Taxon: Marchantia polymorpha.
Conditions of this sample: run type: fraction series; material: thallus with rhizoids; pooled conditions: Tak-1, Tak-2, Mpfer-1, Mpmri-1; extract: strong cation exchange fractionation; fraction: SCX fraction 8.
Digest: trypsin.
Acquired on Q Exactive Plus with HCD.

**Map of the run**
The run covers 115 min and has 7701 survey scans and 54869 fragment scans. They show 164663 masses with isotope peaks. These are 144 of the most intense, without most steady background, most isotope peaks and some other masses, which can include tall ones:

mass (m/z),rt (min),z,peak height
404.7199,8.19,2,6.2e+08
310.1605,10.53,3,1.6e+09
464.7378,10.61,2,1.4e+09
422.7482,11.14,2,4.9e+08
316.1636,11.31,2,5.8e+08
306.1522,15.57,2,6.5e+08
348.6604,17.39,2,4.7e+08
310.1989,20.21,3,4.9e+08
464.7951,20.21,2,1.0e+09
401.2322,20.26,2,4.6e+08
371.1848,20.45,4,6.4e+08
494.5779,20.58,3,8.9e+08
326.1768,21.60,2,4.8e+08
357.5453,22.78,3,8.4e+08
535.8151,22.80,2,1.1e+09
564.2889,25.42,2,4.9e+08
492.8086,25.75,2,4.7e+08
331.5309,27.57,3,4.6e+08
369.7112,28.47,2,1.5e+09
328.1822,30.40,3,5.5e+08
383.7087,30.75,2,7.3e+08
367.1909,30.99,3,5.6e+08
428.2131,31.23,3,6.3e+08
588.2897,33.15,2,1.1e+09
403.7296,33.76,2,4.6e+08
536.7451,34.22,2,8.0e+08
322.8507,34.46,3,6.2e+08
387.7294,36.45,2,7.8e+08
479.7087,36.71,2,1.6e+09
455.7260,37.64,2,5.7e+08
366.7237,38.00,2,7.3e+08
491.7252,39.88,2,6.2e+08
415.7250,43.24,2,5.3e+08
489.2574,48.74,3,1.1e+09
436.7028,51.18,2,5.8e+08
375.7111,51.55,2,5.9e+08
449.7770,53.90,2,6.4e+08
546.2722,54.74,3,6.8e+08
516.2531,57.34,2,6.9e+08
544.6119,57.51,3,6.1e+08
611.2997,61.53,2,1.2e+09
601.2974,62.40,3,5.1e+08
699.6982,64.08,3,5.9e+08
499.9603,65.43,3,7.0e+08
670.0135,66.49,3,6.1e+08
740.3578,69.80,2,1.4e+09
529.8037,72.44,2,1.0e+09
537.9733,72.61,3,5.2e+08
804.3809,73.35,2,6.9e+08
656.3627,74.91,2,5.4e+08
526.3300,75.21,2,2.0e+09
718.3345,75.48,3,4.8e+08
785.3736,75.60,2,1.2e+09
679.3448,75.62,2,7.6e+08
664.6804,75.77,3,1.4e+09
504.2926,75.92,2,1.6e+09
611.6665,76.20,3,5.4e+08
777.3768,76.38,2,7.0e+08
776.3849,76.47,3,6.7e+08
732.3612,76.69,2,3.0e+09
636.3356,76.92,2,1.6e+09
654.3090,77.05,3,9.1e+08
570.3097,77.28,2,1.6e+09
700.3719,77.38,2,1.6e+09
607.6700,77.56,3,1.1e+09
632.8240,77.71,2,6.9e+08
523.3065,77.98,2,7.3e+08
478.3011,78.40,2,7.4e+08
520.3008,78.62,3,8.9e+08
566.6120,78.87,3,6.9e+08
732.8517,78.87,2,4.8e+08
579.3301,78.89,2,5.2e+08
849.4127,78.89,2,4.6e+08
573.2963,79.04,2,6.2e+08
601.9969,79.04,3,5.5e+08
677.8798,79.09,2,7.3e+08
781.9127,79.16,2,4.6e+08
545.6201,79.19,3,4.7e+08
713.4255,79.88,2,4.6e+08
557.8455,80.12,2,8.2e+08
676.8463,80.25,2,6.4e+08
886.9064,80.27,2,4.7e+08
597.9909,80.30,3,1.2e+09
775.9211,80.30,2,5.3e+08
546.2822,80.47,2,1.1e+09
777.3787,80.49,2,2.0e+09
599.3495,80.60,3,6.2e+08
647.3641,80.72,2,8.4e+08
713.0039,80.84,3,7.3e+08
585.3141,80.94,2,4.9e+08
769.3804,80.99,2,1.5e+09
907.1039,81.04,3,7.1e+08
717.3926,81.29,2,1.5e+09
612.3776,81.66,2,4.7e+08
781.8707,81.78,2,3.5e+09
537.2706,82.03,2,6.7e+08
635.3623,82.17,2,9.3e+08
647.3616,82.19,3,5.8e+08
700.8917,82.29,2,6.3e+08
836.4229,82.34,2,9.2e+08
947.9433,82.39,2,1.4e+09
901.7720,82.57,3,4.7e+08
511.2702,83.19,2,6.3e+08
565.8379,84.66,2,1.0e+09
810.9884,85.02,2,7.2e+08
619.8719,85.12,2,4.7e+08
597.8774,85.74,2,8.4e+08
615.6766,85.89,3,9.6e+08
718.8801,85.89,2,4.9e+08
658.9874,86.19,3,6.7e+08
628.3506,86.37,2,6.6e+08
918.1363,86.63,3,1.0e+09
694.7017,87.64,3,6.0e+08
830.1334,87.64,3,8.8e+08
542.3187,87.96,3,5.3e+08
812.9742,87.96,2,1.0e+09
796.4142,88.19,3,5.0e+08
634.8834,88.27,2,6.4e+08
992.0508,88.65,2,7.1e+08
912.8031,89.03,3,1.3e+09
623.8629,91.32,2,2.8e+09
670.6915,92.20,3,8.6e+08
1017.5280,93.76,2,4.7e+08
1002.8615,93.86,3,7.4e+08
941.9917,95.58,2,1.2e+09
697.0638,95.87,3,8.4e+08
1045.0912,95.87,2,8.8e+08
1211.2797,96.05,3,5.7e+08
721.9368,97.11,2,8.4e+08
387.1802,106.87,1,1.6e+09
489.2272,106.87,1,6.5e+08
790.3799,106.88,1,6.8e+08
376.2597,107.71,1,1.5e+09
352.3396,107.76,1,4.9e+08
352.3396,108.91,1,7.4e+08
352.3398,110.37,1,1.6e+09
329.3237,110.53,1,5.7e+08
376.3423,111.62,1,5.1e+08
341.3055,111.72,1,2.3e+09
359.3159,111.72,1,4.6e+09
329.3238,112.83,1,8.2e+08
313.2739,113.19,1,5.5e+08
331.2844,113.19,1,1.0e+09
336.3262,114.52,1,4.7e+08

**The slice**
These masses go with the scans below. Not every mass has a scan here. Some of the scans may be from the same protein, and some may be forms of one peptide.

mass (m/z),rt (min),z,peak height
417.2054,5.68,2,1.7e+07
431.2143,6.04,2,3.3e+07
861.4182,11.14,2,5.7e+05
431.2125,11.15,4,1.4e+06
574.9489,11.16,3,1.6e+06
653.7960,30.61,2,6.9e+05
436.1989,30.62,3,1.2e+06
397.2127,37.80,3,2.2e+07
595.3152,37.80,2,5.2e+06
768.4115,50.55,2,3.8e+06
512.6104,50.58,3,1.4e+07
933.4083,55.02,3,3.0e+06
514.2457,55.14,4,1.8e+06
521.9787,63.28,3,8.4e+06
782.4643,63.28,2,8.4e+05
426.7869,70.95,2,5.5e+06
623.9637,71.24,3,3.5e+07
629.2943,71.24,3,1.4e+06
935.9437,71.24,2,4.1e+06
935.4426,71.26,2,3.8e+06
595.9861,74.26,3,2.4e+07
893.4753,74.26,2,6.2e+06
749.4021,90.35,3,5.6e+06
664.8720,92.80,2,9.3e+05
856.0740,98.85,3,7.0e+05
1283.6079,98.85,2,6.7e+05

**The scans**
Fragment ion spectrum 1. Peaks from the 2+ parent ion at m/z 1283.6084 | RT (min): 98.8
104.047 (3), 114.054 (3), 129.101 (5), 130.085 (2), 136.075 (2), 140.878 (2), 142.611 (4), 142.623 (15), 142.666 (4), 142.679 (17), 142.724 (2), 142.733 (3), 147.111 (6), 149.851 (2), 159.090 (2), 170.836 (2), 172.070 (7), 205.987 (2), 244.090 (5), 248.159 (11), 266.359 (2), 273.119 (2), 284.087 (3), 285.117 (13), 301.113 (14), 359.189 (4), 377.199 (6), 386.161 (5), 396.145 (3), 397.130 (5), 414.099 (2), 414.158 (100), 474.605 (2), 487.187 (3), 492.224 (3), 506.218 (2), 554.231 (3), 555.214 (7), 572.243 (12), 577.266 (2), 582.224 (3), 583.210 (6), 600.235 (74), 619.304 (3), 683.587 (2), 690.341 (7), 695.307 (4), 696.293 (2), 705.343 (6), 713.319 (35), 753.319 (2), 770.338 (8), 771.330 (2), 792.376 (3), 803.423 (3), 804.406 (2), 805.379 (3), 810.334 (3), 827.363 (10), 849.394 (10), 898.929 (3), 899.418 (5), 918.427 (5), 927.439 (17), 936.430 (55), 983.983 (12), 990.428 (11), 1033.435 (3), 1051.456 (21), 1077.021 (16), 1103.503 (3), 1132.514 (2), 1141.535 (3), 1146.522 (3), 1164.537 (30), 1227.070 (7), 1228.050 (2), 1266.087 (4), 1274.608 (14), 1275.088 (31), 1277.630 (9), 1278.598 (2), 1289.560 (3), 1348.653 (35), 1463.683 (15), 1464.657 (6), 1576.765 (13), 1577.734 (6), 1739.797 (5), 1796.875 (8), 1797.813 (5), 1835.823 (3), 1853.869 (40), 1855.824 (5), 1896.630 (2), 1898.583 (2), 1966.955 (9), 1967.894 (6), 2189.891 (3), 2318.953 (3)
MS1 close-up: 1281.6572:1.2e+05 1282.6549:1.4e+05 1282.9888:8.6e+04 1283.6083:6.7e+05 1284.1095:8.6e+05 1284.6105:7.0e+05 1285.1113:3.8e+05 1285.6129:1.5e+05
Best match: [Acetyl]-AGNEWIGGYLDAILDSGSGRDETK [very strong]
From: Sucrose-phosphate synthase (AXG93_1335s1210, A0A176W6G9)
Peak annotations: y1+ (147.111), y2+ (248.159), y3+ (377.199), y4+ (492.224), y6+ (705.343), y7+ (792.376), y8+ (849.394), y9+ (936.430), y10+ (1051.456), y11+ (1164.537), y12+ (1277.630), y13+ (1348.653), y14+ (1463.683), y15+ (1576.765), y17++ (898.929), y18+ (1853.869), y18++ (927.439), y19+ (1966.955), y19++ (983.983), y20++ (1077.021), y21++ (1141.535), y23++ (1227.070), b1+ (114.054), b3+ (285.117), b4+ (414.158), b5+ (600.235), b6+ (713.319), b7+ (770.338), b8+ (827.363), b9+ (990.428), b10+ (1103.503), b12+ (1289.560), y1-H2O+ (129.101), y1-NH3+ (130.085), y3-H2O+ (359.189), y9-H2O+ (918.427), y10-H2O+ (1033.435), y11-H2O+ (1146.522), b4-H2O+ (396.145), b4-NH3+ (397.130), b5-H2O+ (582.224), b5-NH3+ (583.210), b6-H2O+ (695.307), b6-NH3+ (696.293), b7-NH3+ (753.319), b8-NH3+ (810.334), a4+ (386.161), a5+ (572.243), p-NH3++ (1275.088), int. GN (172.070), int. NE (244.090), int. GNE (301.113), int. GNEW (487.187), imm. Y (136.075), imm. W (159.090)

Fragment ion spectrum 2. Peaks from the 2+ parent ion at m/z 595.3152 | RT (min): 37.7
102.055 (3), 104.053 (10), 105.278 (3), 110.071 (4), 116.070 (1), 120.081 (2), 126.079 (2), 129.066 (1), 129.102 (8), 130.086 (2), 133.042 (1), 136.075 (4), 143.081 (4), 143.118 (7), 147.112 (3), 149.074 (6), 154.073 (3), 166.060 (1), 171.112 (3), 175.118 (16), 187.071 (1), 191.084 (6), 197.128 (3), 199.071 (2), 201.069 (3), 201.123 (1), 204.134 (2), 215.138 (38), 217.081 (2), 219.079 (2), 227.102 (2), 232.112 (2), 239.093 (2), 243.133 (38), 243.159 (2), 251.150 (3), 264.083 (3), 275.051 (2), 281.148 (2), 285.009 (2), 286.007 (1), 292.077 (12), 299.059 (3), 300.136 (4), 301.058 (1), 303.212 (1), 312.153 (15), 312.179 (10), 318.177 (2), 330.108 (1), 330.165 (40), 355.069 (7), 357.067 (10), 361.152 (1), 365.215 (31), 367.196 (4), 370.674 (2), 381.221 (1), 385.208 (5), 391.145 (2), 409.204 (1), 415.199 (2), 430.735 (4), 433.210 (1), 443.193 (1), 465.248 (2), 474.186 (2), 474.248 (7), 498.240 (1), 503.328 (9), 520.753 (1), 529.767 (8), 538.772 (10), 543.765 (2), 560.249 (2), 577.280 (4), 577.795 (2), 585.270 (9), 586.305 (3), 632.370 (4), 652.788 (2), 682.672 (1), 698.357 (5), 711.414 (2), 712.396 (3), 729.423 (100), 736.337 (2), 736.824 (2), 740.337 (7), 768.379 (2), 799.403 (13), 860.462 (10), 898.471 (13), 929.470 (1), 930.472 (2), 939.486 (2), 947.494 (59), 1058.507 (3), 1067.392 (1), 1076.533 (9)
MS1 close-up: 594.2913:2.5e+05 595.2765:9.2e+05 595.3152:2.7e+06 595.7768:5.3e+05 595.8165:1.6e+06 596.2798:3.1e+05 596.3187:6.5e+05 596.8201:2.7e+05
Best match: LESMPESIKR [very strong]
From: Sucrose-phosphate synthase (AXG93_1335s1210, A0A176W6G9)
Peak annotations: y1+ (175.118), y2+ (303.212), y4+ (503.328), y5+ (632.370), y6+ (729.423), y6++ (365.215), y7+ (860.462), y7++ (430.735), y8+ (947.494), y8++ (474.248), y9+ (1076.533), y9++ (538.772), b2+ (243.133), b3+ (330.165), y6-H2O+ (711.414), y6-NH3+ (712.396), y8-NH3+ (930.472), y8-H2O++ (465.248), y9-H2O++ (529.767), b3-H2O+ (312.153), b4-H2O+ (443.193), a2+ (215.138), p-H2O++ (586.305), int. SM-CO (191.084), int. ES-H2O (199.071), int. SM-H2O (201.069), int. SI (201.123), int. ES (217.081), int. SM (219.079), int. PE (227.102), imm. E (102.055), imm. M (104.053)
Likely co-fragmented peptide: MC[Carbamidomethyl]VTLSADHR (2+), giving b2+ (292.077), y2+ (312.179), b3+ (391.145), y4+ (498.240), y5+ (585.270), y6+ (698.357), y7+ (799.403), y8+ (898.471), y9+ (1058.507)

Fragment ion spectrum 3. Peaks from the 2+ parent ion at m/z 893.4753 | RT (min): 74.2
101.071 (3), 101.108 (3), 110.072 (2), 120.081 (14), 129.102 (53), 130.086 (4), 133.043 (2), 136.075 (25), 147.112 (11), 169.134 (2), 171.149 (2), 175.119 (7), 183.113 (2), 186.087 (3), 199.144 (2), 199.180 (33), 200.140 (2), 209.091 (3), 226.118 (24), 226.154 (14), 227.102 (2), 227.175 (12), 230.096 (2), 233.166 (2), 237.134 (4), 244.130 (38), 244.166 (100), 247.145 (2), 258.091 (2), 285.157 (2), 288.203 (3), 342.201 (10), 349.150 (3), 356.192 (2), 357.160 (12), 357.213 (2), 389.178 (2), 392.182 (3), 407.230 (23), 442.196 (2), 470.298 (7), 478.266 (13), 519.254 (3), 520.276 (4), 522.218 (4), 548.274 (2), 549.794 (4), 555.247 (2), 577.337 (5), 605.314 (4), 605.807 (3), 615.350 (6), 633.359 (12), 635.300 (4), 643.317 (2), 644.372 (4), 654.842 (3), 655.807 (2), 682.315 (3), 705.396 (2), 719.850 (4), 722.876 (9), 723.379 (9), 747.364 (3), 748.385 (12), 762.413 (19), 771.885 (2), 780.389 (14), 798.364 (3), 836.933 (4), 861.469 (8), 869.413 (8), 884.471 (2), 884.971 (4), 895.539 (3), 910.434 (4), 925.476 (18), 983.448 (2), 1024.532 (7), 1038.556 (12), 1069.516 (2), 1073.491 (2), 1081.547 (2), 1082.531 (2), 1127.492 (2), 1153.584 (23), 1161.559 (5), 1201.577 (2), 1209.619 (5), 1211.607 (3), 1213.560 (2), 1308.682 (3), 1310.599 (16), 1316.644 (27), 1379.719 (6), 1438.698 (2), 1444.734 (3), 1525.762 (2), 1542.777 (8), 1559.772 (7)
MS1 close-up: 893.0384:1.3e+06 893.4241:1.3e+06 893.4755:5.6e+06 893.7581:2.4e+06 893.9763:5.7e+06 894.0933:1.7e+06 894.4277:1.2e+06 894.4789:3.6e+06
Best match: LIDKYDLYGQVAYPK [very strong]
From: Sucrose-phosphate synthase (AXG93_1335s1210, A0A176W6G9)
Peak annotations: y1+ (147.112), y2+ (244.166), y3+ (407.230), y4+ (478.266), y5+ (577.337), y6+ (705.396), y7+ (762.413), y8+ (925.476), y9+ (1038.556), y10+ (1153.584), y11+ (1316.644), y12+ (1444.734), y12++ (722.876), y13+ (1559.772), y13++ (780.389), y14++ (836.933), b2+ (227.175), b3+ (342.201), b4+ (470.298), b5+ (633.359), b6+ (748.385), b7+ (861.469), b8+ (1024.532), b9+ (1081.547), b10+ (1209.619), b10++ (605.314), b11+ (1308.682), b11++ (654.842), b12+ (1379.719), b13+ (1542.777), b13++ (771.885), y1-H2O+ (129.102), y1-NH3+ (130.086), y2-H2O+ (226.154), b5-H2O+ (615.350), b13-NH3+ (1525.762), a2+ (199.180), p-H2O++ (884.471), p-NH3++ (884.971), int. GQ (186.087), int. DK (244.130), int. GQV (285.157), int. YGQ (349.150), int. GQVA (356.192), int. IDK (357.213), int. YDL (392.182), int. IDKY (520.276), int. DKYD (522.218), int. YDLY (555.247), imm. Q (101.071), imm. K (101.108), imm. Y (136.075), y12++ iso1 (723.379)

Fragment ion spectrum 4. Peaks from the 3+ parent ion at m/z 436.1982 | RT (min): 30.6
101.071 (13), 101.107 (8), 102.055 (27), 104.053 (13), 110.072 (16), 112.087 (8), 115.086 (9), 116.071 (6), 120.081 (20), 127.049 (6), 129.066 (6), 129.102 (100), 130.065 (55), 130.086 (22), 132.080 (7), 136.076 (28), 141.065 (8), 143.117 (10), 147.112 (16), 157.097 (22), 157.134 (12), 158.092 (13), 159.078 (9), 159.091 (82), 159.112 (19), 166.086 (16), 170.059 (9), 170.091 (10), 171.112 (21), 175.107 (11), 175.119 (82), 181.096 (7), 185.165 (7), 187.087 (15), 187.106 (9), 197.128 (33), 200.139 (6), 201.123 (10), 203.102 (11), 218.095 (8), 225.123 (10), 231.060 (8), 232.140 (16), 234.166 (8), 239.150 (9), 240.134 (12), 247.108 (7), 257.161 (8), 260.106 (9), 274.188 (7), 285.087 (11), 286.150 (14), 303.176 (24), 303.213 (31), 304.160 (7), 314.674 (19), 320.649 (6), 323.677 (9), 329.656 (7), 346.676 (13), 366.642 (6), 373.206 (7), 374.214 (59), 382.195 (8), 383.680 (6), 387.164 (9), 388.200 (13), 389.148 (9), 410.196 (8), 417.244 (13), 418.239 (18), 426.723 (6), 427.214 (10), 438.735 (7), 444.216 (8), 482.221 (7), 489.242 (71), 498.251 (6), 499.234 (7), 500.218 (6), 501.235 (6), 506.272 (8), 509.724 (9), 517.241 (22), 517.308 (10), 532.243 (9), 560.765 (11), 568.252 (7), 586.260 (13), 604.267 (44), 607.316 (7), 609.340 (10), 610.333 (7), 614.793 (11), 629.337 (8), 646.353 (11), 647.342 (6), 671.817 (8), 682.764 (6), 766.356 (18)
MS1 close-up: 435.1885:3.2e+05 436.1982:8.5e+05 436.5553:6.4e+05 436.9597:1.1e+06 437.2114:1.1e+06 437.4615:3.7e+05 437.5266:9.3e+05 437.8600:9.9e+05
Best match: KQMEWDDAQR [very strong]
From: Sucrose-phosphate synthase (AXG93_1335s1210, A0A176W6G9)
Peak annotations: y1+ (175.119), y2+ (303.176), y3+ (374.214), y4+ (489.242), y5+ (604.267), b2+ (257.161), b3+ (388.200), b4+ (517.241), y1-NH3+ (158.092), y2-NH3+ (286.150), y5-H2O+ (586.260), y6-NH3++ (387.164), b2-H2O+ (239.150), b2-NH3+ (240.134), b2-H2O++ (120.081), b4-H2O+ (499.234), b4-NH3+ (500.218), a1+ (101.107), int. QME (389.148), imm. Q (101.071), imm. E (102.055), imm. M (104.053), imm. R-NH3 (112.087), imm. W (159.091)

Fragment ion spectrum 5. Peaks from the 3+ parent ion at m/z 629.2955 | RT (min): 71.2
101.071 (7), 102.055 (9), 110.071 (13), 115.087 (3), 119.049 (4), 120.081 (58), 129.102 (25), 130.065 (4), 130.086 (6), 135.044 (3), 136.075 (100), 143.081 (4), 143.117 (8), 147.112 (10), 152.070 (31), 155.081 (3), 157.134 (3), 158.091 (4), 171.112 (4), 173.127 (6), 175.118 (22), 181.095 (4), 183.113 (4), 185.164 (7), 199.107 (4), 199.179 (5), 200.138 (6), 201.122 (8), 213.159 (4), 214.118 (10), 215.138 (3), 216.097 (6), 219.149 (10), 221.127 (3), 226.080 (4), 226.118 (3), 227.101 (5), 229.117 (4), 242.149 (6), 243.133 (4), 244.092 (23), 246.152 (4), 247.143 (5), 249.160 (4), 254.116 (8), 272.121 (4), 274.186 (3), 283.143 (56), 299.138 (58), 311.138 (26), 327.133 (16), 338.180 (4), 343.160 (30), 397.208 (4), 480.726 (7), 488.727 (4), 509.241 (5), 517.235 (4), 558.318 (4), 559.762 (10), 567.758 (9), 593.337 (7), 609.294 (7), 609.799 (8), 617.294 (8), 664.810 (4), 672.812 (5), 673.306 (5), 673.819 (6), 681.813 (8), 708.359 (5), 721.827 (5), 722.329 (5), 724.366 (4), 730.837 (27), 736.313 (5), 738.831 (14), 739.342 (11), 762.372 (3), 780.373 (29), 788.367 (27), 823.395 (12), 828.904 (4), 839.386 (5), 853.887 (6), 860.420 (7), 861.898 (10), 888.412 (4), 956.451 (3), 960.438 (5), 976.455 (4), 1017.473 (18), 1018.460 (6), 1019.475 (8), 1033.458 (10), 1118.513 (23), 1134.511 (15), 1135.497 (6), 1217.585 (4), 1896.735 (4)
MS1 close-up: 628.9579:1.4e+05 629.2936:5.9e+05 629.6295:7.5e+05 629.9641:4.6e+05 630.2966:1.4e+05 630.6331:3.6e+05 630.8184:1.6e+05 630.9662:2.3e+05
Best match: no confident match

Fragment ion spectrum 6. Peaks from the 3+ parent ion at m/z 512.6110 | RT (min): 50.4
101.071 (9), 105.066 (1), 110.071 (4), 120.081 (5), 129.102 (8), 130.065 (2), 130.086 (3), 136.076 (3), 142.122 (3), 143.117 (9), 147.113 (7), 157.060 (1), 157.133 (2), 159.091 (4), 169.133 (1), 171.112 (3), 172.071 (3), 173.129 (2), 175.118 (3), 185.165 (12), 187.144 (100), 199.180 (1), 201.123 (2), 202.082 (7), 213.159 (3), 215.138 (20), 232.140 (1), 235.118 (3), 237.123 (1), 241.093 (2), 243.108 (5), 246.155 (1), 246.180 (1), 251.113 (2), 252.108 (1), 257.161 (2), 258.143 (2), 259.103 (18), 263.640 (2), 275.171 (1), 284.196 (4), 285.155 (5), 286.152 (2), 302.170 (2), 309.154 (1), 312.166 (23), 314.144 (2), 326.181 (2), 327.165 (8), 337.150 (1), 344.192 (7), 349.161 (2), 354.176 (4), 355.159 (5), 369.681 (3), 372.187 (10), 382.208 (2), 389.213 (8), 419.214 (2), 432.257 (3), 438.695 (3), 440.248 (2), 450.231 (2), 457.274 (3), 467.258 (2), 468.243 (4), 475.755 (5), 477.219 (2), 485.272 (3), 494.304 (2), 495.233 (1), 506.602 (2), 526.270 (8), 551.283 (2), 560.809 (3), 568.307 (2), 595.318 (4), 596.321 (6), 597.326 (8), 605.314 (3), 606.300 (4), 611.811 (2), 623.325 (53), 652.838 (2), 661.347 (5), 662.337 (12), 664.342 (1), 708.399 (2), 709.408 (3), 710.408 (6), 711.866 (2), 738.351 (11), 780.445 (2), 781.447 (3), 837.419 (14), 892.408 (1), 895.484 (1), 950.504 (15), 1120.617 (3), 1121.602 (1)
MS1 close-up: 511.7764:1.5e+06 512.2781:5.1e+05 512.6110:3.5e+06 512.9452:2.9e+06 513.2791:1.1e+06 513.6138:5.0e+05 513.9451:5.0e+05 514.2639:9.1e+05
Best match: TLSNGLLVDPHNQK [very strong]
From: Sucrose-phosphate synthase (AXG93_1335s1210, A0A176W6G9)
Peak annotations: y1+ (147.113), y2+ (275.171), y3+ (389.213), y4+ (526.270), y4++ (263.640), y5+ (623.325), y5++ (312.166), y6+ (738.351), y6++ (369.681), y7+ (837.419), y7++ (419.214), y8+ (950.504), y8++ (475.755), y10+ (1120.617), y10++ (560.809), y12++ (661.347), b2+ (215.138), b3+ (302.170), y1-H2O+ (129.102), y1-NH3+ (130.086), y2-H2O+ (257.161), y2-NH3+ (258.143), y3-NH3+ (372.187), y5-NH3+ (606.300), y12-NH3++ (652.838), b6-H2O+ (568.307), b8-NH3+ (781.447), b9-H2O+ (895.484), a2+ (187.144), p-H2O+++ (506.602), int. GL-CO (143.117), int. GL (171.112), int. NG (172.071), int. LS-CO (173.129), int. LV-CO (185.165), int. LS (201.123), int. SN (202.082), int. LV (213.159), int. PH (235.118), int. SNG-H2O (241.093), int. NQ (243.108), int. HN (252.108), int. SNG (259.103), int. GLL (284.196), int. NGL (285.155), int. PHN (349.161), int. PHNQ (477.219), imm. Q (101.071), imm. H (110.071)

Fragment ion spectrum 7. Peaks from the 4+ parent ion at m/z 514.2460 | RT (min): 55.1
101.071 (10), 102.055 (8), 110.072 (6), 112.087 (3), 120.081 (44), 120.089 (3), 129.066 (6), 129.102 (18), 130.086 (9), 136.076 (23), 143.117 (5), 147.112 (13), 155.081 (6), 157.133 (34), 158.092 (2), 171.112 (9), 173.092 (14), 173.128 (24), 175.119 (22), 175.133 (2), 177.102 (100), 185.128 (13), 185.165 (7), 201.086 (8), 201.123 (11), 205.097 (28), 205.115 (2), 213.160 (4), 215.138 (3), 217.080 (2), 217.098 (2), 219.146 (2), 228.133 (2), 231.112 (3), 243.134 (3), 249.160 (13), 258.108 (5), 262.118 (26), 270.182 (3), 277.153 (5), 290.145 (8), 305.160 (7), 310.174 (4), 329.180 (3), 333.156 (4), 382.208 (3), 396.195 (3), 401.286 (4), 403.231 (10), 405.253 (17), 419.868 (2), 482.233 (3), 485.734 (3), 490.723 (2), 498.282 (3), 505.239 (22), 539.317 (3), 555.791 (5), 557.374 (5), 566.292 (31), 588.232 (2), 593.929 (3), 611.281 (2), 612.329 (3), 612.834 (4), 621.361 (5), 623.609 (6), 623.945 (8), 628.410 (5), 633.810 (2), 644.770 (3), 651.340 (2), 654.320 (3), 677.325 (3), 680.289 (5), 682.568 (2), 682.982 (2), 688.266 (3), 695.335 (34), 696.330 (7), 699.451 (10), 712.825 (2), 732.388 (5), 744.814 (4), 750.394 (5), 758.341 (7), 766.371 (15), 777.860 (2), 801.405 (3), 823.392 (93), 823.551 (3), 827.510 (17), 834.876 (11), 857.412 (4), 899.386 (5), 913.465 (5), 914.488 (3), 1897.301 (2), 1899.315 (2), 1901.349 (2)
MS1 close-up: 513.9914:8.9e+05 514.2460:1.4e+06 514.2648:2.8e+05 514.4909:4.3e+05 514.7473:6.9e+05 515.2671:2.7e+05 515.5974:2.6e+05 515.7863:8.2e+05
Best match: ALAEDEERFNSHC[Carbamidomethyl]LAYK as its M+1 isotope [strong]
From: Sucrose-phosphate synthase (AXG93_1335s1210, A0A176W6G9)
Peak annotations: y1+ (147.112), y2+ (310.174), y5+ (654.320), y6++ (396.195), y11++ (712.825), y13++ (834.876), y14++ (899.386), y15+++ (623.609), b2+ (185.128), y1-H2O+ (129.102), y1-NH3+ (130.086), a2+ (157.133), imm. E (102.055), imm. H (110.072), imm. R-NH3 (112.087), imm. F (120.081), imm. Y (136.076), y15+++ iso1 (623.945)

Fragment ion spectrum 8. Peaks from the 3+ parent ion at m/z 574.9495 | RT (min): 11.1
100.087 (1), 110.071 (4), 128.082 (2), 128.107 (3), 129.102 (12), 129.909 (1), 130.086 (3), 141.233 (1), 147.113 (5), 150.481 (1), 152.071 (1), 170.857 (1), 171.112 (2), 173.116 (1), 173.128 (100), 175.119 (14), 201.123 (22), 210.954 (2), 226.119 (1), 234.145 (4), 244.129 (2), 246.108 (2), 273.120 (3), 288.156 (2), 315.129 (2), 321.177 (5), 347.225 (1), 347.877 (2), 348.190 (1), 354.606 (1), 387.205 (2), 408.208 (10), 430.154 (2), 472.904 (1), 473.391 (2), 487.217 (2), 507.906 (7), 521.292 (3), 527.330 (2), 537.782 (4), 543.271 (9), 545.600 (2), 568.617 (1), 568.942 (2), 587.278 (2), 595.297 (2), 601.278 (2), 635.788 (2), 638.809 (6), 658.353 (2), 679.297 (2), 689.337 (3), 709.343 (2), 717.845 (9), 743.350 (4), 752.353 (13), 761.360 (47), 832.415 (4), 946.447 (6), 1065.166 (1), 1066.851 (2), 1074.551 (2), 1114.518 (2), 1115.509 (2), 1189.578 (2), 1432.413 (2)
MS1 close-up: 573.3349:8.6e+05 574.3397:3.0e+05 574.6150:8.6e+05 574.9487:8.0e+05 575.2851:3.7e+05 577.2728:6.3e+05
Best match: SISGTSDKNSSHLSSSK as its M+1 isotope [very strong]
From: Sucrose-phosphate synthase (AXG93_1335s1210, A0A176W6G9)
Peak annotations: y1+ (147.113), y2+ (234.145), y3+ (321.177), y4+ (408.208), y5+ (521.292), y6+ (658.353), y8+ (832.415), y9+ (946.447), y10+ (1074.551), y10++ (537.782), y11+ (1189.578), y11++ (595.297), y12++ (638.809), y13++ (689.337), y14++ (717.845), y15++ (761.360), y15+++ (507.906), y16+++ (545.600), b2+ (201.123), b3+ (288.156), b12++ (601.278), y1-H2O+ (129.102), y1-NH3+ (130.086), y15-H2O++ (752.353), a2+ (173.128), p-H2O+++ (568.617), p-NH3+++ (568.942), int. DK (244.129), int. SGT (246.108), imm. H (110.071)

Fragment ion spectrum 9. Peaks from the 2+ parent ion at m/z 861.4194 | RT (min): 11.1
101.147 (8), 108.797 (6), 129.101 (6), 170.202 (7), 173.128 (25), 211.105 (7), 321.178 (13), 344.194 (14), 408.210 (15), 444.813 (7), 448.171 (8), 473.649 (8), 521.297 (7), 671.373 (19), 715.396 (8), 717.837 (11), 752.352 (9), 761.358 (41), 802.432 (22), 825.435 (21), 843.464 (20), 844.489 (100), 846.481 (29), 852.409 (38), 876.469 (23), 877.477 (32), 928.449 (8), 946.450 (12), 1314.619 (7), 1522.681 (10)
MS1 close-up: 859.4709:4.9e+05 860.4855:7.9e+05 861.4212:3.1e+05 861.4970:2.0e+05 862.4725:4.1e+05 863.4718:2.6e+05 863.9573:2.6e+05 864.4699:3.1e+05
Best match: SISGTSDKNSSHLSSSK [strong]
From: Sucrose-phosphate synthase (AXG93_1335s1210, A0A176W6G9)
Peak annotations: y3+ (321.178), y4+ (408.210), y5+ (521.297), y9+ (946.450), y14++ (717.837), y15++ (761.358), b13+ (1314.619), y1-H2O+ (129.101), y9-H2O+ (928.449), y15-H2O++ (752.352), a2+ (173.128), p-H2O++ (852.409)

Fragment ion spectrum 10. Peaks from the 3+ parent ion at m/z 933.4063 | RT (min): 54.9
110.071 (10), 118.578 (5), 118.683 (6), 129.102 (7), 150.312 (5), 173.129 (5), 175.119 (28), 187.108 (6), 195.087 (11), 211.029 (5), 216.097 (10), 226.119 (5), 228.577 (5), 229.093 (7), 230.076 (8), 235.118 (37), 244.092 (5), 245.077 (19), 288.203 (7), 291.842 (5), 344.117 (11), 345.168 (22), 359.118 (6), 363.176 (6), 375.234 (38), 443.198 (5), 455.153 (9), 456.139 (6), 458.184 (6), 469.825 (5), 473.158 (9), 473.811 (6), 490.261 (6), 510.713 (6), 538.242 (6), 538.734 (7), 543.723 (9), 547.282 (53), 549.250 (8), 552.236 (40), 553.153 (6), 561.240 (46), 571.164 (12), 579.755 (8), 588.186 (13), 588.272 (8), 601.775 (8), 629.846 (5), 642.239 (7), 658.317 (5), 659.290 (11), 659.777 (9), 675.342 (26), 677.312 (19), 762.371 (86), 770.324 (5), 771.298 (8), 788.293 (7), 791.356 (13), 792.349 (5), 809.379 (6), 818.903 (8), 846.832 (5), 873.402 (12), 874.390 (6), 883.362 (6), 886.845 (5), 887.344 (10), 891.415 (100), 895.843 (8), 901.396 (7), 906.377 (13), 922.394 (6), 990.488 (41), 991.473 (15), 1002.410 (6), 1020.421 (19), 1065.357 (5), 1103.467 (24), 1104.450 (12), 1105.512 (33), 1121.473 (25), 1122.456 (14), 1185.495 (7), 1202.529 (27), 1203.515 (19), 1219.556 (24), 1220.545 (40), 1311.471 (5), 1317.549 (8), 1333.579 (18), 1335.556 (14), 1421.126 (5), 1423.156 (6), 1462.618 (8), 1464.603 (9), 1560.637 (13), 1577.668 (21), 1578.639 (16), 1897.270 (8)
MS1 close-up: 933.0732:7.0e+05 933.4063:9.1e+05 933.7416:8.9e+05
Best match: HPQWQNDNTVDENNDVESQGDSLR as its M+1 isotope [very strong]
From: Sucrose-phosphate synthase (AXG93_1335s1210, A0A176W6G9)
Peak annotations: y1+ (175.119), y2+ (288.203), y3+ (375.234), y4+ (490.261), y5+ (547.282), y6+ (675.342), y7+ (762.371), y8+ (891.415), y9+ (990.488), y10+ (1105.512), y11+ (1219.556), y12+ (1333.579), y13+ (1462.618), y14+ (1577.668), b2+ (235.118), b3+ (363.176), b4+ (549.250), b5+ (677.312), b6+ (791.356), b7+ (906.377), b8+ (1020.421), b8++ (510.713), b9+ (1121.473), b9++ (561.240), b10+ (1220.545), b11+ (1335.556), b12+ (1464.603), b13+ (1578.639), y6-NH3+ (658.317), y8-H2O+ (873.402), y8-NH3+ (874.390), b3-H2O+ (345.168), b8-H2O+ (1002.410), b9-H2O+ (1103.467), b9-NH3+ (1104.450), b9-H2O++ (552.236), b10-H2O+ (1202.529), b10-NH3+ (1203.515), b10-H2O++ (601.775), b11-H2O+ (1317.549), b11-H2O++ (659.290), b11-NH3++ (659.777), b13-H2O+ (1560.637), b15-NH3++ (895.843), int. NT (216.097), int. PQ (226.119), int. NN (229.093), int. ND (230.076), int. EN (244.092), int. DE (245.077), int. NDN (344.117), int. DEN (359.118), int. VDEN (458.184), int. DENN (473.158), imm. H (110.071)

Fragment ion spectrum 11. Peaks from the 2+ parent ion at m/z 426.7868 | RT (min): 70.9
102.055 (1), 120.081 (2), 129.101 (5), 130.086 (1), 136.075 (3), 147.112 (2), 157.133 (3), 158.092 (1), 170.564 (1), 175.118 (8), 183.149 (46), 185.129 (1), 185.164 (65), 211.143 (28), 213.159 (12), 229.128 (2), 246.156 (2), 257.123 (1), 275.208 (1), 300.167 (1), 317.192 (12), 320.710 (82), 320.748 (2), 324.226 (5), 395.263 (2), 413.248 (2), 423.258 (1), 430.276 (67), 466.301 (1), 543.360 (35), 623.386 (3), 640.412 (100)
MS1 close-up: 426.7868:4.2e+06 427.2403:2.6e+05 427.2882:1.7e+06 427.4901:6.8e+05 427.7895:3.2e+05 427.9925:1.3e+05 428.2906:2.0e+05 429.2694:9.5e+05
Best match: VIPLLAAR [very strong]
From: Sucrose-phosphate synthase (AXG93_1335s1210, A0A176W6G9)
Peak annotations: y1+ (175.118), y2+ (246.156), y3+ (317.192), y4+ (430.276), y5+ (543.360), y6+ (640.412), y6++ (320.710), b2+ (213.159), y1-NH3+ (158.092), y2-NH3+ (229.128), y3-NH3+ (300.167), y4-NH3+ (413.248), y6-NH3+ (623.386), a2+ (185.164), int. LA-CO (157.133), int. IP-CO (183.149), int. LA (185.129), int. IP (211.143), int. IPL (324.226), int. PLLA (395.263), int. PLLAA (466.301)

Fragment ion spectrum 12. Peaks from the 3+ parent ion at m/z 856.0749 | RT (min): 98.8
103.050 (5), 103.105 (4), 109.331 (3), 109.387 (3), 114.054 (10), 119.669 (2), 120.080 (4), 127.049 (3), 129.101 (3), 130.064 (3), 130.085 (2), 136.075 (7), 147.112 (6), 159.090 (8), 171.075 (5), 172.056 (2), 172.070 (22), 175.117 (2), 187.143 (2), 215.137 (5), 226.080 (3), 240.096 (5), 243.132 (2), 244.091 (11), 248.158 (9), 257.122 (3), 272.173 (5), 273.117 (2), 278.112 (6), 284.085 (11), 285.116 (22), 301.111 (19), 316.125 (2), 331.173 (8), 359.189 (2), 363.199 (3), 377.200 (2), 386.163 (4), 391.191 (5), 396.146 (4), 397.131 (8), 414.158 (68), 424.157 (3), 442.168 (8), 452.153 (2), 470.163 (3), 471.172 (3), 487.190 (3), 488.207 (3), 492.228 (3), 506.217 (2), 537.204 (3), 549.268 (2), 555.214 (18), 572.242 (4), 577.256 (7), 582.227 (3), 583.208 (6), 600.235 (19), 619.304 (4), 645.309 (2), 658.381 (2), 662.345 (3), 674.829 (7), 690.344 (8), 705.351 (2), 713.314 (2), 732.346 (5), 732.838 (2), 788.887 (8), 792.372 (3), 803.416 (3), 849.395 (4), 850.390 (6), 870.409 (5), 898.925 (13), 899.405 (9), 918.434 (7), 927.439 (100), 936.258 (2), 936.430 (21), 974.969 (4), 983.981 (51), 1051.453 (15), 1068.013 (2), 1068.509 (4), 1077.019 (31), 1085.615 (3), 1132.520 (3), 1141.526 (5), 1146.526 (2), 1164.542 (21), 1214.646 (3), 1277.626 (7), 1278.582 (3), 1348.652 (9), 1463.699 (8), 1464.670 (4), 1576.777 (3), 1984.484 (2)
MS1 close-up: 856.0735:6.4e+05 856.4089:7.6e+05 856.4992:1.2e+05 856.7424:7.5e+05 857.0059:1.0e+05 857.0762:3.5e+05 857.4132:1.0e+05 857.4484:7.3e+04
The same neutral mass as scan 1, in a different charge state and at about the same time. Shared peaks include that scan's y12+, y13+, y14+, y15+, y17++, y18++, y19++ and y20++.
Best match: [Acetyl]-AGNEWIGGYLDAILDSGSGRDETK [very strong]
From: Sucrose-phosphate synthase (AXG93_1335s1210, A0A176W6G9)
Peak annotations: y1+ (147.112), y2+ (248.158), y3+ (377.200), y4+ (492.228), y6+ (705.351), y7+ (792.372), y8+ (849.395), y9+ (936.430), y10+ (1051.453), y11+ (1164.542), y12+ (1277.626), y13+ (1348.652), y13++ (674.829), y14+ (1463.699), y14++ (732.346), y15+ (1576.777), y15++ (788.887), y16++ (870.409), y17++ (898.925), y18++ (927.439), y19++ (983.981), y20++ (1077.019), b1+ (114.054), b2+ (171.075), b3+ (285.116), b4+ (414.158), b5+ (600.235), b6+ (713.314), y1-H2O+ (129.101), y1-NH3+ (130.085), y3-H2O+ (359.189), y11-H2O+ (1146.526), y19-H2O++ (974.969), y20-H2O++ (1068.013), y20-NH3++ (1068.509), b4-H2O+ (396.146), b4-NH3+ (397.131), b5-H2O+ (582.227), b5-NH3+ (583.208), a3+ (257.122), a4+ (386.163), a5+ (572.242), p-NH3+++ (850.390), int. GN (172.070), int. NE-H2O (226.080), int. NE (244.091), int. GGY (278.112), int. GNE (301.111), int. EW (316.125), int. IGGY (391.191), int. GNEW (487.190), imm. Y (136.075), imm. W (159.090)

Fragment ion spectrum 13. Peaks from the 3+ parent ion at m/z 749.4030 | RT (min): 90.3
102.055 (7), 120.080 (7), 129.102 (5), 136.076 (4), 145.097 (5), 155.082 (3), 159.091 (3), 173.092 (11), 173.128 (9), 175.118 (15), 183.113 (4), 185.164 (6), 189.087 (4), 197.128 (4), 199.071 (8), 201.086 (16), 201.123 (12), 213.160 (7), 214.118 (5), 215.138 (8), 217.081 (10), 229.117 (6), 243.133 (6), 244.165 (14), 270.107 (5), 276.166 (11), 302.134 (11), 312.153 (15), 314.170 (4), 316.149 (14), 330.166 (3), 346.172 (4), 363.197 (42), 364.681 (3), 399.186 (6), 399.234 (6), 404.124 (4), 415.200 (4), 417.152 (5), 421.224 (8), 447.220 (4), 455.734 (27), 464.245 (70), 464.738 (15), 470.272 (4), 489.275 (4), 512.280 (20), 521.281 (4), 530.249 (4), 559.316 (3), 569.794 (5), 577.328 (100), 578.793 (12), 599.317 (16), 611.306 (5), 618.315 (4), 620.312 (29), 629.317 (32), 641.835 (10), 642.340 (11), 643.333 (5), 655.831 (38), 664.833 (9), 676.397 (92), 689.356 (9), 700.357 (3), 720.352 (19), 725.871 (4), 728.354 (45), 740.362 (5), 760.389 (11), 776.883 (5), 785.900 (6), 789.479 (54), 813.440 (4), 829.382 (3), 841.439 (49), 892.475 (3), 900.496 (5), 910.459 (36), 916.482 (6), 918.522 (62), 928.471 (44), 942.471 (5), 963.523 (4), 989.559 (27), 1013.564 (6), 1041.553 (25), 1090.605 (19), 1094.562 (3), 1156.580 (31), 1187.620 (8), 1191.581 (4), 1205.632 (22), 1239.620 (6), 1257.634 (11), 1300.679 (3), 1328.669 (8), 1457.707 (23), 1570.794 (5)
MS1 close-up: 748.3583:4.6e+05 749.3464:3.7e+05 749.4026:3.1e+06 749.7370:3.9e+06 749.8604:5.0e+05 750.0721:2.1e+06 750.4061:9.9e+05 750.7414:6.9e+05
Best match: RIEAEELSLDTAELVITSTR [very strong]
From: Sucrose-phosphate synthase (AXG93_1335s1210, A0A176W6G9)
Peak annotations: y1+ (175.118), y2+ (276.166), y3+ (363.197), y4+ (464.245), y5+ (577.328), y6+ (676.397), y7+ (789.479), y8+ (918.522), y9+ (989.559), y10+ (1090.605), y11+ (1205.632), b3+ (399.234), b4+ (470.272), b5+ (599.317), b6+ (728.354), b6++ (364.681), b7+ (841.439), b7++ (421.224), b8+ (928.471), b8++ (464.738), b9+ (1041.553), b9++ (521.281), b10+ (1156.580), b10++ (578.793), b11+ (1257.634), b11++ (629.317), b12+ (1328.669), b12++ (664.833), b13+ (1457.707), b14+ (1570.794), b14++ (785.900), y3-NH3+ (346.172), y4-NH3+ (447.220), y5-H2O+ (559.316), y11-H2O+ (1187.620), b8-H2O+ (910.459), b8-H2O++ (455.734), b9-H2O++ (512.280), b10-H2O++ (569.794), b11-H2O+ (1239.620), b11-H2O++ (620.312), b12-H2O++ (655.831), b13-H2O++ (720.352), a6+ (700.357), a7+ (813.440), a9+ (1013.564), int. TA-CO (145.097), int. TA-H2O (155.082), int. TA (173.092), int. LS-CO (173.128), int. LS-H2O (183.113), int. LV-CO (185.164), int. TS (189.087), int. IT-H2O (197.128), int. DT-H2O (199.071), int. EA (201.086), int. LS (201.123), int. LV (213.160), int. IT (215.138), int. DT (217.081), int. LD (229.117), int. IE (243.133), int. TAE (302.134), int. ELS-H2O (312.153), int. IEA (314.170), int. SLD (316.149), int. ELS (330.166), imm. E (102.055)

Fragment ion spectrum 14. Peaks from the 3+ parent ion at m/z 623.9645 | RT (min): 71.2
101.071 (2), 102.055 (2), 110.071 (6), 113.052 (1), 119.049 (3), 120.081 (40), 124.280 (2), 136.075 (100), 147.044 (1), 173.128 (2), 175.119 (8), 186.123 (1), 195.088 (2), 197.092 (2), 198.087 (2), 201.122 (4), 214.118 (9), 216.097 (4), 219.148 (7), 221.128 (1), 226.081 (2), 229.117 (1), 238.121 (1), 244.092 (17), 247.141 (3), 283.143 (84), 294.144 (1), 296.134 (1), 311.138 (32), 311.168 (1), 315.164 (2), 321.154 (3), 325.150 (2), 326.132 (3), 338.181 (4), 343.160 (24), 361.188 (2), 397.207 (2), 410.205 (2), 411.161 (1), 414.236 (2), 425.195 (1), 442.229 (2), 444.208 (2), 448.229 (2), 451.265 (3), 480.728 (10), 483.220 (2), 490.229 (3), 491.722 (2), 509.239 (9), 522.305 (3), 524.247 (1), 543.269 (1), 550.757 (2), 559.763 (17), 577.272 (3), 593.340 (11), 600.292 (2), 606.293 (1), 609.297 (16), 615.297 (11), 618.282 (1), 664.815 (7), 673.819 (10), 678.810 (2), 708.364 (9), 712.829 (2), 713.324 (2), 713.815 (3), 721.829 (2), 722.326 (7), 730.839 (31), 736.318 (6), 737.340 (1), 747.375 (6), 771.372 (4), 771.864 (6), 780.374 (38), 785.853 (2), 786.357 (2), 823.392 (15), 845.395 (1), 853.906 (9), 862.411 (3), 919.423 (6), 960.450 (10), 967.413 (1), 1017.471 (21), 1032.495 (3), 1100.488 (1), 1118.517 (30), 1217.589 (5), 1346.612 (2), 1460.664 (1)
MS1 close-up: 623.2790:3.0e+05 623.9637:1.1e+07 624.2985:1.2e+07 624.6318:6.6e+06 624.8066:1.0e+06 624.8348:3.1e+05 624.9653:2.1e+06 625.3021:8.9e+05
Best match: YFVNEVTGHDDAALYR [very strong]
From: Sucrose-phosphate synthase (AXG93_1335s1210, A0A176W6G9)
Peak annotations: y1+ (175.119), y2+ (338.181), y3+ (451.265), y4+ (522.305), y5+ (593.340), y6+ (708.364), y7+ (823.392), y8+ (960.450), y8++ (480.728), y9+ (1017.471), y9++ (509.239), y10+ (1118.517), y10++ (559.763), y11+ (1217.589), y11++ (609.297), y12++ (673.819), y13+ (1460.664), y13++ (730.839), y14++ (780.374), y15++ (853.906), b2+ (311.138), b3+ (410.205), b4+ (524.247), y2-NH3+ (321.154), y10-H2O++ (550.757), y11-H2O++ (600.292), y12-H2O++ (664.815), y13-H2O++ (721.829), y13-NH3++ (722.326), y14-H2O++ (771.372), y14-NH3++ (771.864), y15-NH3++ (845.395), a2+ (283.143), p-NH3+++ (618.282), int. VT-CO (173.128), int. VN-CO (186.123), int. GH (195.088), int. VT (201.122), int. VN (214.118), int. NE-CO (216.097), int. FV-CO (219.148), int. NE-H2O (226.081), int. EV (229.117), int. NE (244.092), int. FV (247.141), int. TGH (296.134), int. VNE-H2O (325.150), int. VNE (343.160), int. FVN (361.188), int. TGHD (411.161), int. VNEV (442.229), int. NEVT (444.208), int. FVNE (490.229), imm. E (102.055), imm. H (110.071), imm. F (120.081), imm. Y (136.075)

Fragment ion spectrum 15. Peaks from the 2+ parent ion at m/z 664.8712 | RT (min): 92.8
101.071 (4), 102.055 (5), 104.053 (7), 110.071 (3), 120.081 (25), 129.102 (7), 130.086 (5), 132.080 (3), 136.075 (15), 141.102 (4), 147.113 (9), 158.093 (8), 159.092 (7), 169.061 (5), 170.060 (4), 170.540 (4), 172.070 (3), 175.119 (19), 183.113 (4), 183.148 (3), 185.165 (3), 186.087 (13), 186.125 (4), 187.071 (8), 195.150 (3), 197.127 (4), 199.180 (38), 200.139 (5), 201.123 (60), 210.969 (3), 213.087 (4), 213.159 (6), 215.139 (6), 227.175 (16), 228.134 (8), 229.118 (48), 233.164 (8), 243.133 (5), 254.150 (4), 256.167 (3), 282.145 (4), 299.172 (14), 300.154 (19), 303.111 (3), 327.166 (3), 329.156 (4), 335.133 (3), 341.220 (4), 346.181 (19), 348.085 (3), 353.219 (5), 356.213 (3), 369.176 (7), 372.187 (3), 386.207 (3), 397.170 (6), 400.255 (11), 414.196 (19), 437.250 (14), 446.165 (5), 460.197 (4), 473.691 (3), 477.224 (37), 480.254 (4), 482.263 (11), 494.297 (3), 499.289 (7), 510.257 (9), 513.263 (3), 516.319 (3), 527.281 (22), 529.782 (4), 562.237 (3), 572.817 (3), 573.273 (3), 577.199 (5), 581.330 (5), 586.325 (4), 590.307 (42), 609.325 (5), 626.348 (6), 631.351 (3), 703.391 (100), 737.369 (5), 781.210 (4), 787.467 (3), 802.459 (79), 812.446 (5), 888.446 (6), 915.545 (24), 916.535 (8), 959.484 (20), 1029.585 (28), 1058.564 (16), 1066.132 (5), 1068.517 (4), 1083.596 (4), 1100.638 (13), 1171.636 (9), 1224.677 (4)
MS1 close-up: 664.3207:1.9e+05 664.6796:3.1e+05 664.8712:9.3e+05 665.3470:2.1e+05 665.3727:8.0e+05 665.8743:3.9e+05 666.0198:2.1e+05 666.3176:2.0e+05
Best match: DLANLVLIMGNR [very strong]
From: Sucrose-phosphate synthase (AXG93_1335s1210, A0A176W6G9)
Peak annotations: y1+ (175.119), y3+ (346.181), y4+ (477.224), y5+ (590.307), y6+ (703.391), y7+ (802.459), y8+ (915.545), y9+ (1029.585), b2+ (229.118), b3+ (300.154), b4+ (414.196), b5+ (527.281), b6+ (626.348), y1-NH3+ (158.093), y3-NH3+ (329.156), y4-NH3+ (460.197), y10-NH3+ (1083.596), b3-H2O+ (282.145), b4-NH3+ (397.170), b5-NH3+ (510.257), b6-NH3+ (609.325), a2+ (201.123), a5+ (499.289), int. GN (172.070), int. LV-CO (185.165), int. AN (186.087), int. LI-CO (199.180), int. NL-CO (200.139), int. LV (213.159), int. LI (227.175), int. NL (228.134), int. LAN (299.172), int. MGN (303.111), imm. M (104.053)

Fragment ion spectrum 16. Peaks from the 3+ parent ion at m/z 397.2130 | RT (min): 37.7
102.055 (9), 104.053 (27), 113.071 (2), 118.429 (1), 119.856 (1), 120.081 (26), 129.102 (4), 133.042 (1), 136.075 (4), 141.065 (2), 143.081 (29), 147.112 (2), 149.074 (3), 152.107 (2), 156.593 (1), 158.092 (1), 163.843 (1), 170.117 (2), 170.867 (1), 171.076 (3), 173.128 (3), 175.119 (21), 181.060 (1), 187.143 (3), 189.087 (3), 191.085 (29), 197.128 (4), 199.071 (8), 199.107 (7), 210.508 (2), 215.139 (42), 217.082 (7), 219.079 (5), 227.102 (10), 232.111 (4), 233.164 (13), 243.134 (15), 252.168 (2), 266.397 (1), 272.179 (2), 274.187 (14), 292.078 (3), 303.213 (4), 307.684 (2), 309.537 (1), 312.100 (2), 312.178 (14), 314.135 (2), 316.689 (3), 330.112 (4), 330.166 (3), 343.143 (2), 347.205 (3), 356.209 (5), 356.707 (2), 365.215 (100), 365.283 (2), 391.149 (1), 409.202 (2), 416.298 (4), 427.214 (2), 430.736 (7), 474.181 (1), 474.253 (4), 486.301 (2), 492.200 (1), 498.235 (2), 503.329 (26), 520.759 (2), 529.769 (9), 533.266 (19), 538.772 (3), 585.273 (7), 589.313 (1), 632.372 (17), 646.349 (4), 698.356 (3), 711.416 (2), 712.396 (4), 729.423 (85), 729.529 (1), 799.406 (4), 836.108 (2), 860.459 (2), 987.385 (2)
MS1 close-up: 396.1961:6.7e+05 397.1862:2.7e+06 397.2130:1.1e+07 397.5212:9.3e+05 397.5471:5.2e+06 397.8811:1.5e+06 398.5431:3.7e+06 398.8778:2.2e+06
Same neutral mass as scan 2, at another charge and at about the same time. Recurring here: that scan's y4+, y5+, y6+, y6++, y7+, y7++, y8++ and y9++.
Best match: LESMPESIKR [very strong]
From: Sucrose-phosphate synthase (AXG93_1335s1210, A0A176W6G9)
Peak annotations: y1+ (175.119), y2+ (303.213), y3+ (416.298), y4+ (503.329), y4++ (252.168), y5+ (632.372), y5++ (316.689), y6+ (729.423), y6++ (365.215), y7+ (860.459), y7++ (430.736), y8++ (474.253), y9++ (538.772), b2+ (243.134), b3+ (330.166), y1-NH3+ (158.092), y4-NH3+ (486.301), y5-H2O++ (307.684), y6-H2O+ (711.416), y6-NH3+ (712.396), y6-H2O++ (356.209), y9-H2O++ (529.769), a2+ (215.139), int. ES-CO (189.087), int. SM-CO (191.085), int. ES-H2O (199.071), int. PE-CO (199.107), int. ES (217.082), int. SM (219.079), int. PE (227.102), int. PES (314.135), imm. E (102.055), imm. M (104.053)

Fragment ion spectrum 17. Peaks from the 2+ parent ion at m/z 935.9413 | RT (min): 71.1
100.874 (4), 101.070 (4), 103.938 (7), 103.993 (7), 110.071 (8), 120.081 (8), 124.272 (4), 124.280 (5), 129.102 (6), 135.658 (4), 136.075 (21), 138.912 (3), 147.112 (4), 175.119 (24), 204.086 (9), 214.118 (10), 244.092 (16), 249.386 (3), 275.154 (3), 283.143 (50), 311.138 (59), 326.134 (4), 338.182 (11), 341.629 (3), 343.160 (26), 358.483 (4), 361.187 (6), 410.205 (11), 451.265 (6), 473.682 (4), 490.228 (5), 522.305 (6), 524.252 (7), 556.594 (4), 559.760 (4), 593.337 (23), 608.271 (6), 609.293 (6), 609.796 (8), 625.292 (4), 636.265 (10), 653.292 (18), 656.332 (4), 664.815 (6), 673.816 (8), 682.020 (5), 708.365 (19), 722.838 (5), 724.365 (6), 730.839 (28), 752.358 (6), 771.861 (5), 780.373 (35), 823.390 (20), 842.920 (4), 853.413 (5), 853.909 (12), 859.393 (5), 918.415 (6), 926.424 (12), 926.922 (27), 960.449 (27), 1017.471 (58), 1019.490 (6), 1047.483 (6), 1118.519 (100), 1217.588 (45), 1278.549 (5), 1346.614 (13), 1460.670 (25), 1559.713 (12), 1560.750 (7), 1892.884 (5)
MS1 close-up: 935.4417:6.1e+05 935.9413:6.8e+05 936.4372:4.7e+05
Best match: YFVNEVTGHDDAALYR as its M+1 isotope [very strong]
From: Sucrose-phosphate synthase (AXG93_1335s1210, A0A176W6G9)
Peak annotations: y1+ (175.119), y2+ (338.182), y3+ (451.265), y4+ (522.305), y5+ (593.337), y6+ (708.365), y7+ (823.390), y8+ (960.449), y9+ (1017.471), y10+ (1118.519), y10++ (559.760), y11+ (1217.588), y11++ (609.293), y12++ (673.816), y13+ (1460.670), y13++ (730.839), y14++ (780.373), y15++ (853.909), b2+ (311.138), b3+ (410.205), b4+ (524.252), b5+ (653.292), b6+ (752.358), b7+ (853.413), b9+ (1047.483), y12-H2O++ (664.815), y14-NH3++ (771.861), b5-NH3+ (636.265), a2+ (283.143), a5+ (625.292), a6+ (724.365), a9+ (1019.490), p-H2O++ (926.424), p-NH3++ (926.922), int. VN (214.118), int. NE (244.092), int. VNE (343.160), int. FVN (361.187), int. FVNE (490.228), imm. H (110.071), imm. F (120.081), imm. Y (136.075), y11++ iso1 (609.796)

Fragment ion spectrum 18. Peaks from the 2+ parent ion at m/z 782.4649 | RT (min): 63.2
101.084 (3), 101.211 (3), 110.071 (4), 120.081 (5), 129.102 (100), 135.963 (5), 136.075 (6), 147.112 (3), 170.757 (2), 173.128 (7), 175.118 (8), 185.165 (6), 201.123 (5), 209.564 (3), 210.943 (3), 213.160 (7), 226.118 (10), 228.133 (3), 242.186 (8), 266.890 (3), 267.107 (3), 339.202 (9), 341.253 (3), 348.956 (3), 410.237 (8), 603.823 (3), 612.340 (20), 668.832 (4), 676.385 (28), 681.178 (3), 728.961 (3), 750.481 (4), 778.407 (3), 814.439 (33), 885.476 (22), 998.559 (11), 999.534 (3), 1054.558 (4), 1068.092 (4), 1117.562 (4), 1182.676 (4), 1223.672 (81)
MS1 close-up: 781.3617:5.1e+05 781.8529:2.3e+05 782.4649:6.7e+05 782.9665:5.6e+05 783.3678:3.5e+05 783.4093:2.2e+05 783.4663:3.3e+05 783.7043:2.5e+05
Best match: VLKPQLAPSVDQIR [strong]
From: Sucrose-phosphate synthase (AXG93_1335s1210, A0A176W6G9)
Peak annotations: y1+ (175.118), y7+ (814.439), y8+ (885.476), y9+ (998.559), y11+ (1223.672), y11++ (612.340), y12++ (676.385), b2+ (213.160), b3+ (341.253), b7+ (750.481), y11-NH3++ (603.823), a2+ (185.165), int. PQ (226.118), int. LK (242.186), int. PQL (339.202), int. PQLA (410.237)

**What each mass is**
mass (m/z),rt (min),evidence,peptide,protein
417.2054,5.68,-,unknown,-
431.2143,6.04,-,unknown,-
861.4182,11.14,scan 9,SISGTSDKNSSHLSSSK,Sucrose-phosphate synthase (A0A176W6G9)
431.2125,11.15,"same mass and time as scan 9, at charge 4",SISGTSDKNSSHLSSSK,Sucrose-phosphate synthase (A0A176W6G9)
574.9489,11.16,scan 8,SISGTSDKNSSHLSSSK as its M+1 isotope,Sucrose-phosphate synthase (A0A176W6G9)
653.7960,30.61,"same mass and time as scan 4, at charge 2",KQMEWDDAQR,Sucrose-phosphate synthase (A0A176W6G9)
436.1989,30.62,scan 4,KQMEWDDAQR,Sucrose-phosphate synthase (A0A176W6G9)
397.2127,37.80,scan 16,LESMPESIKR,Sucrose-phosphate synthase (A0A176W6G9)
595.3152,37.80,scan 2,LESMPESIKR,Sucrose-phosphate synthase (A0A176W6G9)
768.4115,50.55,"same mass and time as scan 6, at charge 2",TLSNGLLVDPHNQK,Sucrose-phosphate synthase (A0A176W6G9)
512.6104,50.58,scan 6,TLSNGLLVDPHNQK,Sucrose-phosphate synthase (A0A176W6G9)
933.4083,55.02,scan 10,HPQWQNDNTVDENNDVESQGDSLR as its M+1 isotope,Sucrose-phosphate synthase (A0A176W6G9)
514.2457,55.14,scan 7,ALAEDEERFNSHC[Carbamidomethyl]LAYK as its M+1 isotope,Sucrose-phosphate synthase (A0A176W6G9)
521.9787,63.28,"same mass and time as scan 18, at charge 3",VLKPQLAPSVDQIR,Sucrose-phosphate synthase (A0A176W6G9)
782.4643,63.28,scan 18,VLKPQLAPSVDQIR,Sucrose-phosphate synthase (A0A176W6G9)
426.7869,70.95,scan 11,VIPLLAAR,Sucrose-phosphate synthase (A0A176W6G9)
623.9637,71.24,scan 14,YFVNEVTGHDDAALYR,Sucrose-phosphate synthase (A0A176W6G9)
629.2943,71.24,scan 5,unknown,-
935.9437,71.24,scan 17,YFVNEVTGHDDAALYR as its M+1 isotope,Sucrose-phosphate synthase (A0A176W6G9)
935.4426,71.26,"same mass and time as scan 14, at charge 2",YFVNEVTGHDDAALYR,Sucrose-phosphate synthase (A0A176W6G9)
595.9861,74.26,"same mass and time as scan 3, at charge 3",LIDKYDLYGQVAYPK,Sucrose-phosphate synthase (A0A176W6G9)
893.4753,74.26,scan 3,LIDKYDLYGQVAYPK,Sucrose-phosphate synthase (A0A176W6G9)
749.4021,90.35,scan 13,RIEAEELSLDTAELVITSTR,Sucrose-phosphate synthase (A0A176W6G9)
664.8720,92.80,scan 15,DLANLVLIMGNR,Sucrose-phosphate synthase (A0A176W6G9)
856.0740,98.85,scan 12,[Acetyl]-AGNEWIGGYLDAILDSGSGRDETK,Sucrose-phosphate synthase (A0A176W6G9)
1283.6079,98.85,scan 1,[Acetyl]-AGNEWIGGYLDAILDSGSGRDETK,Sucrose-phosphate synthase (A0A176W6G9)

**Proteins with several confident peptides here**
- Scans 1, 2, 3, 4, 6, 7, 8, 9, 10, 11, 12, 13, 14, 15, 16, 17 and 18: 13 peptides of Sucrose-phosphate synthase (AXG93_1335s1210, A0A176W6G9). These scans cover residues 2-25, 43-58, 91-100, 369-388, 518-529, 549-563, 621-634, 684-707, 763-789, 928-958 and 981-988 of its 1083 residues.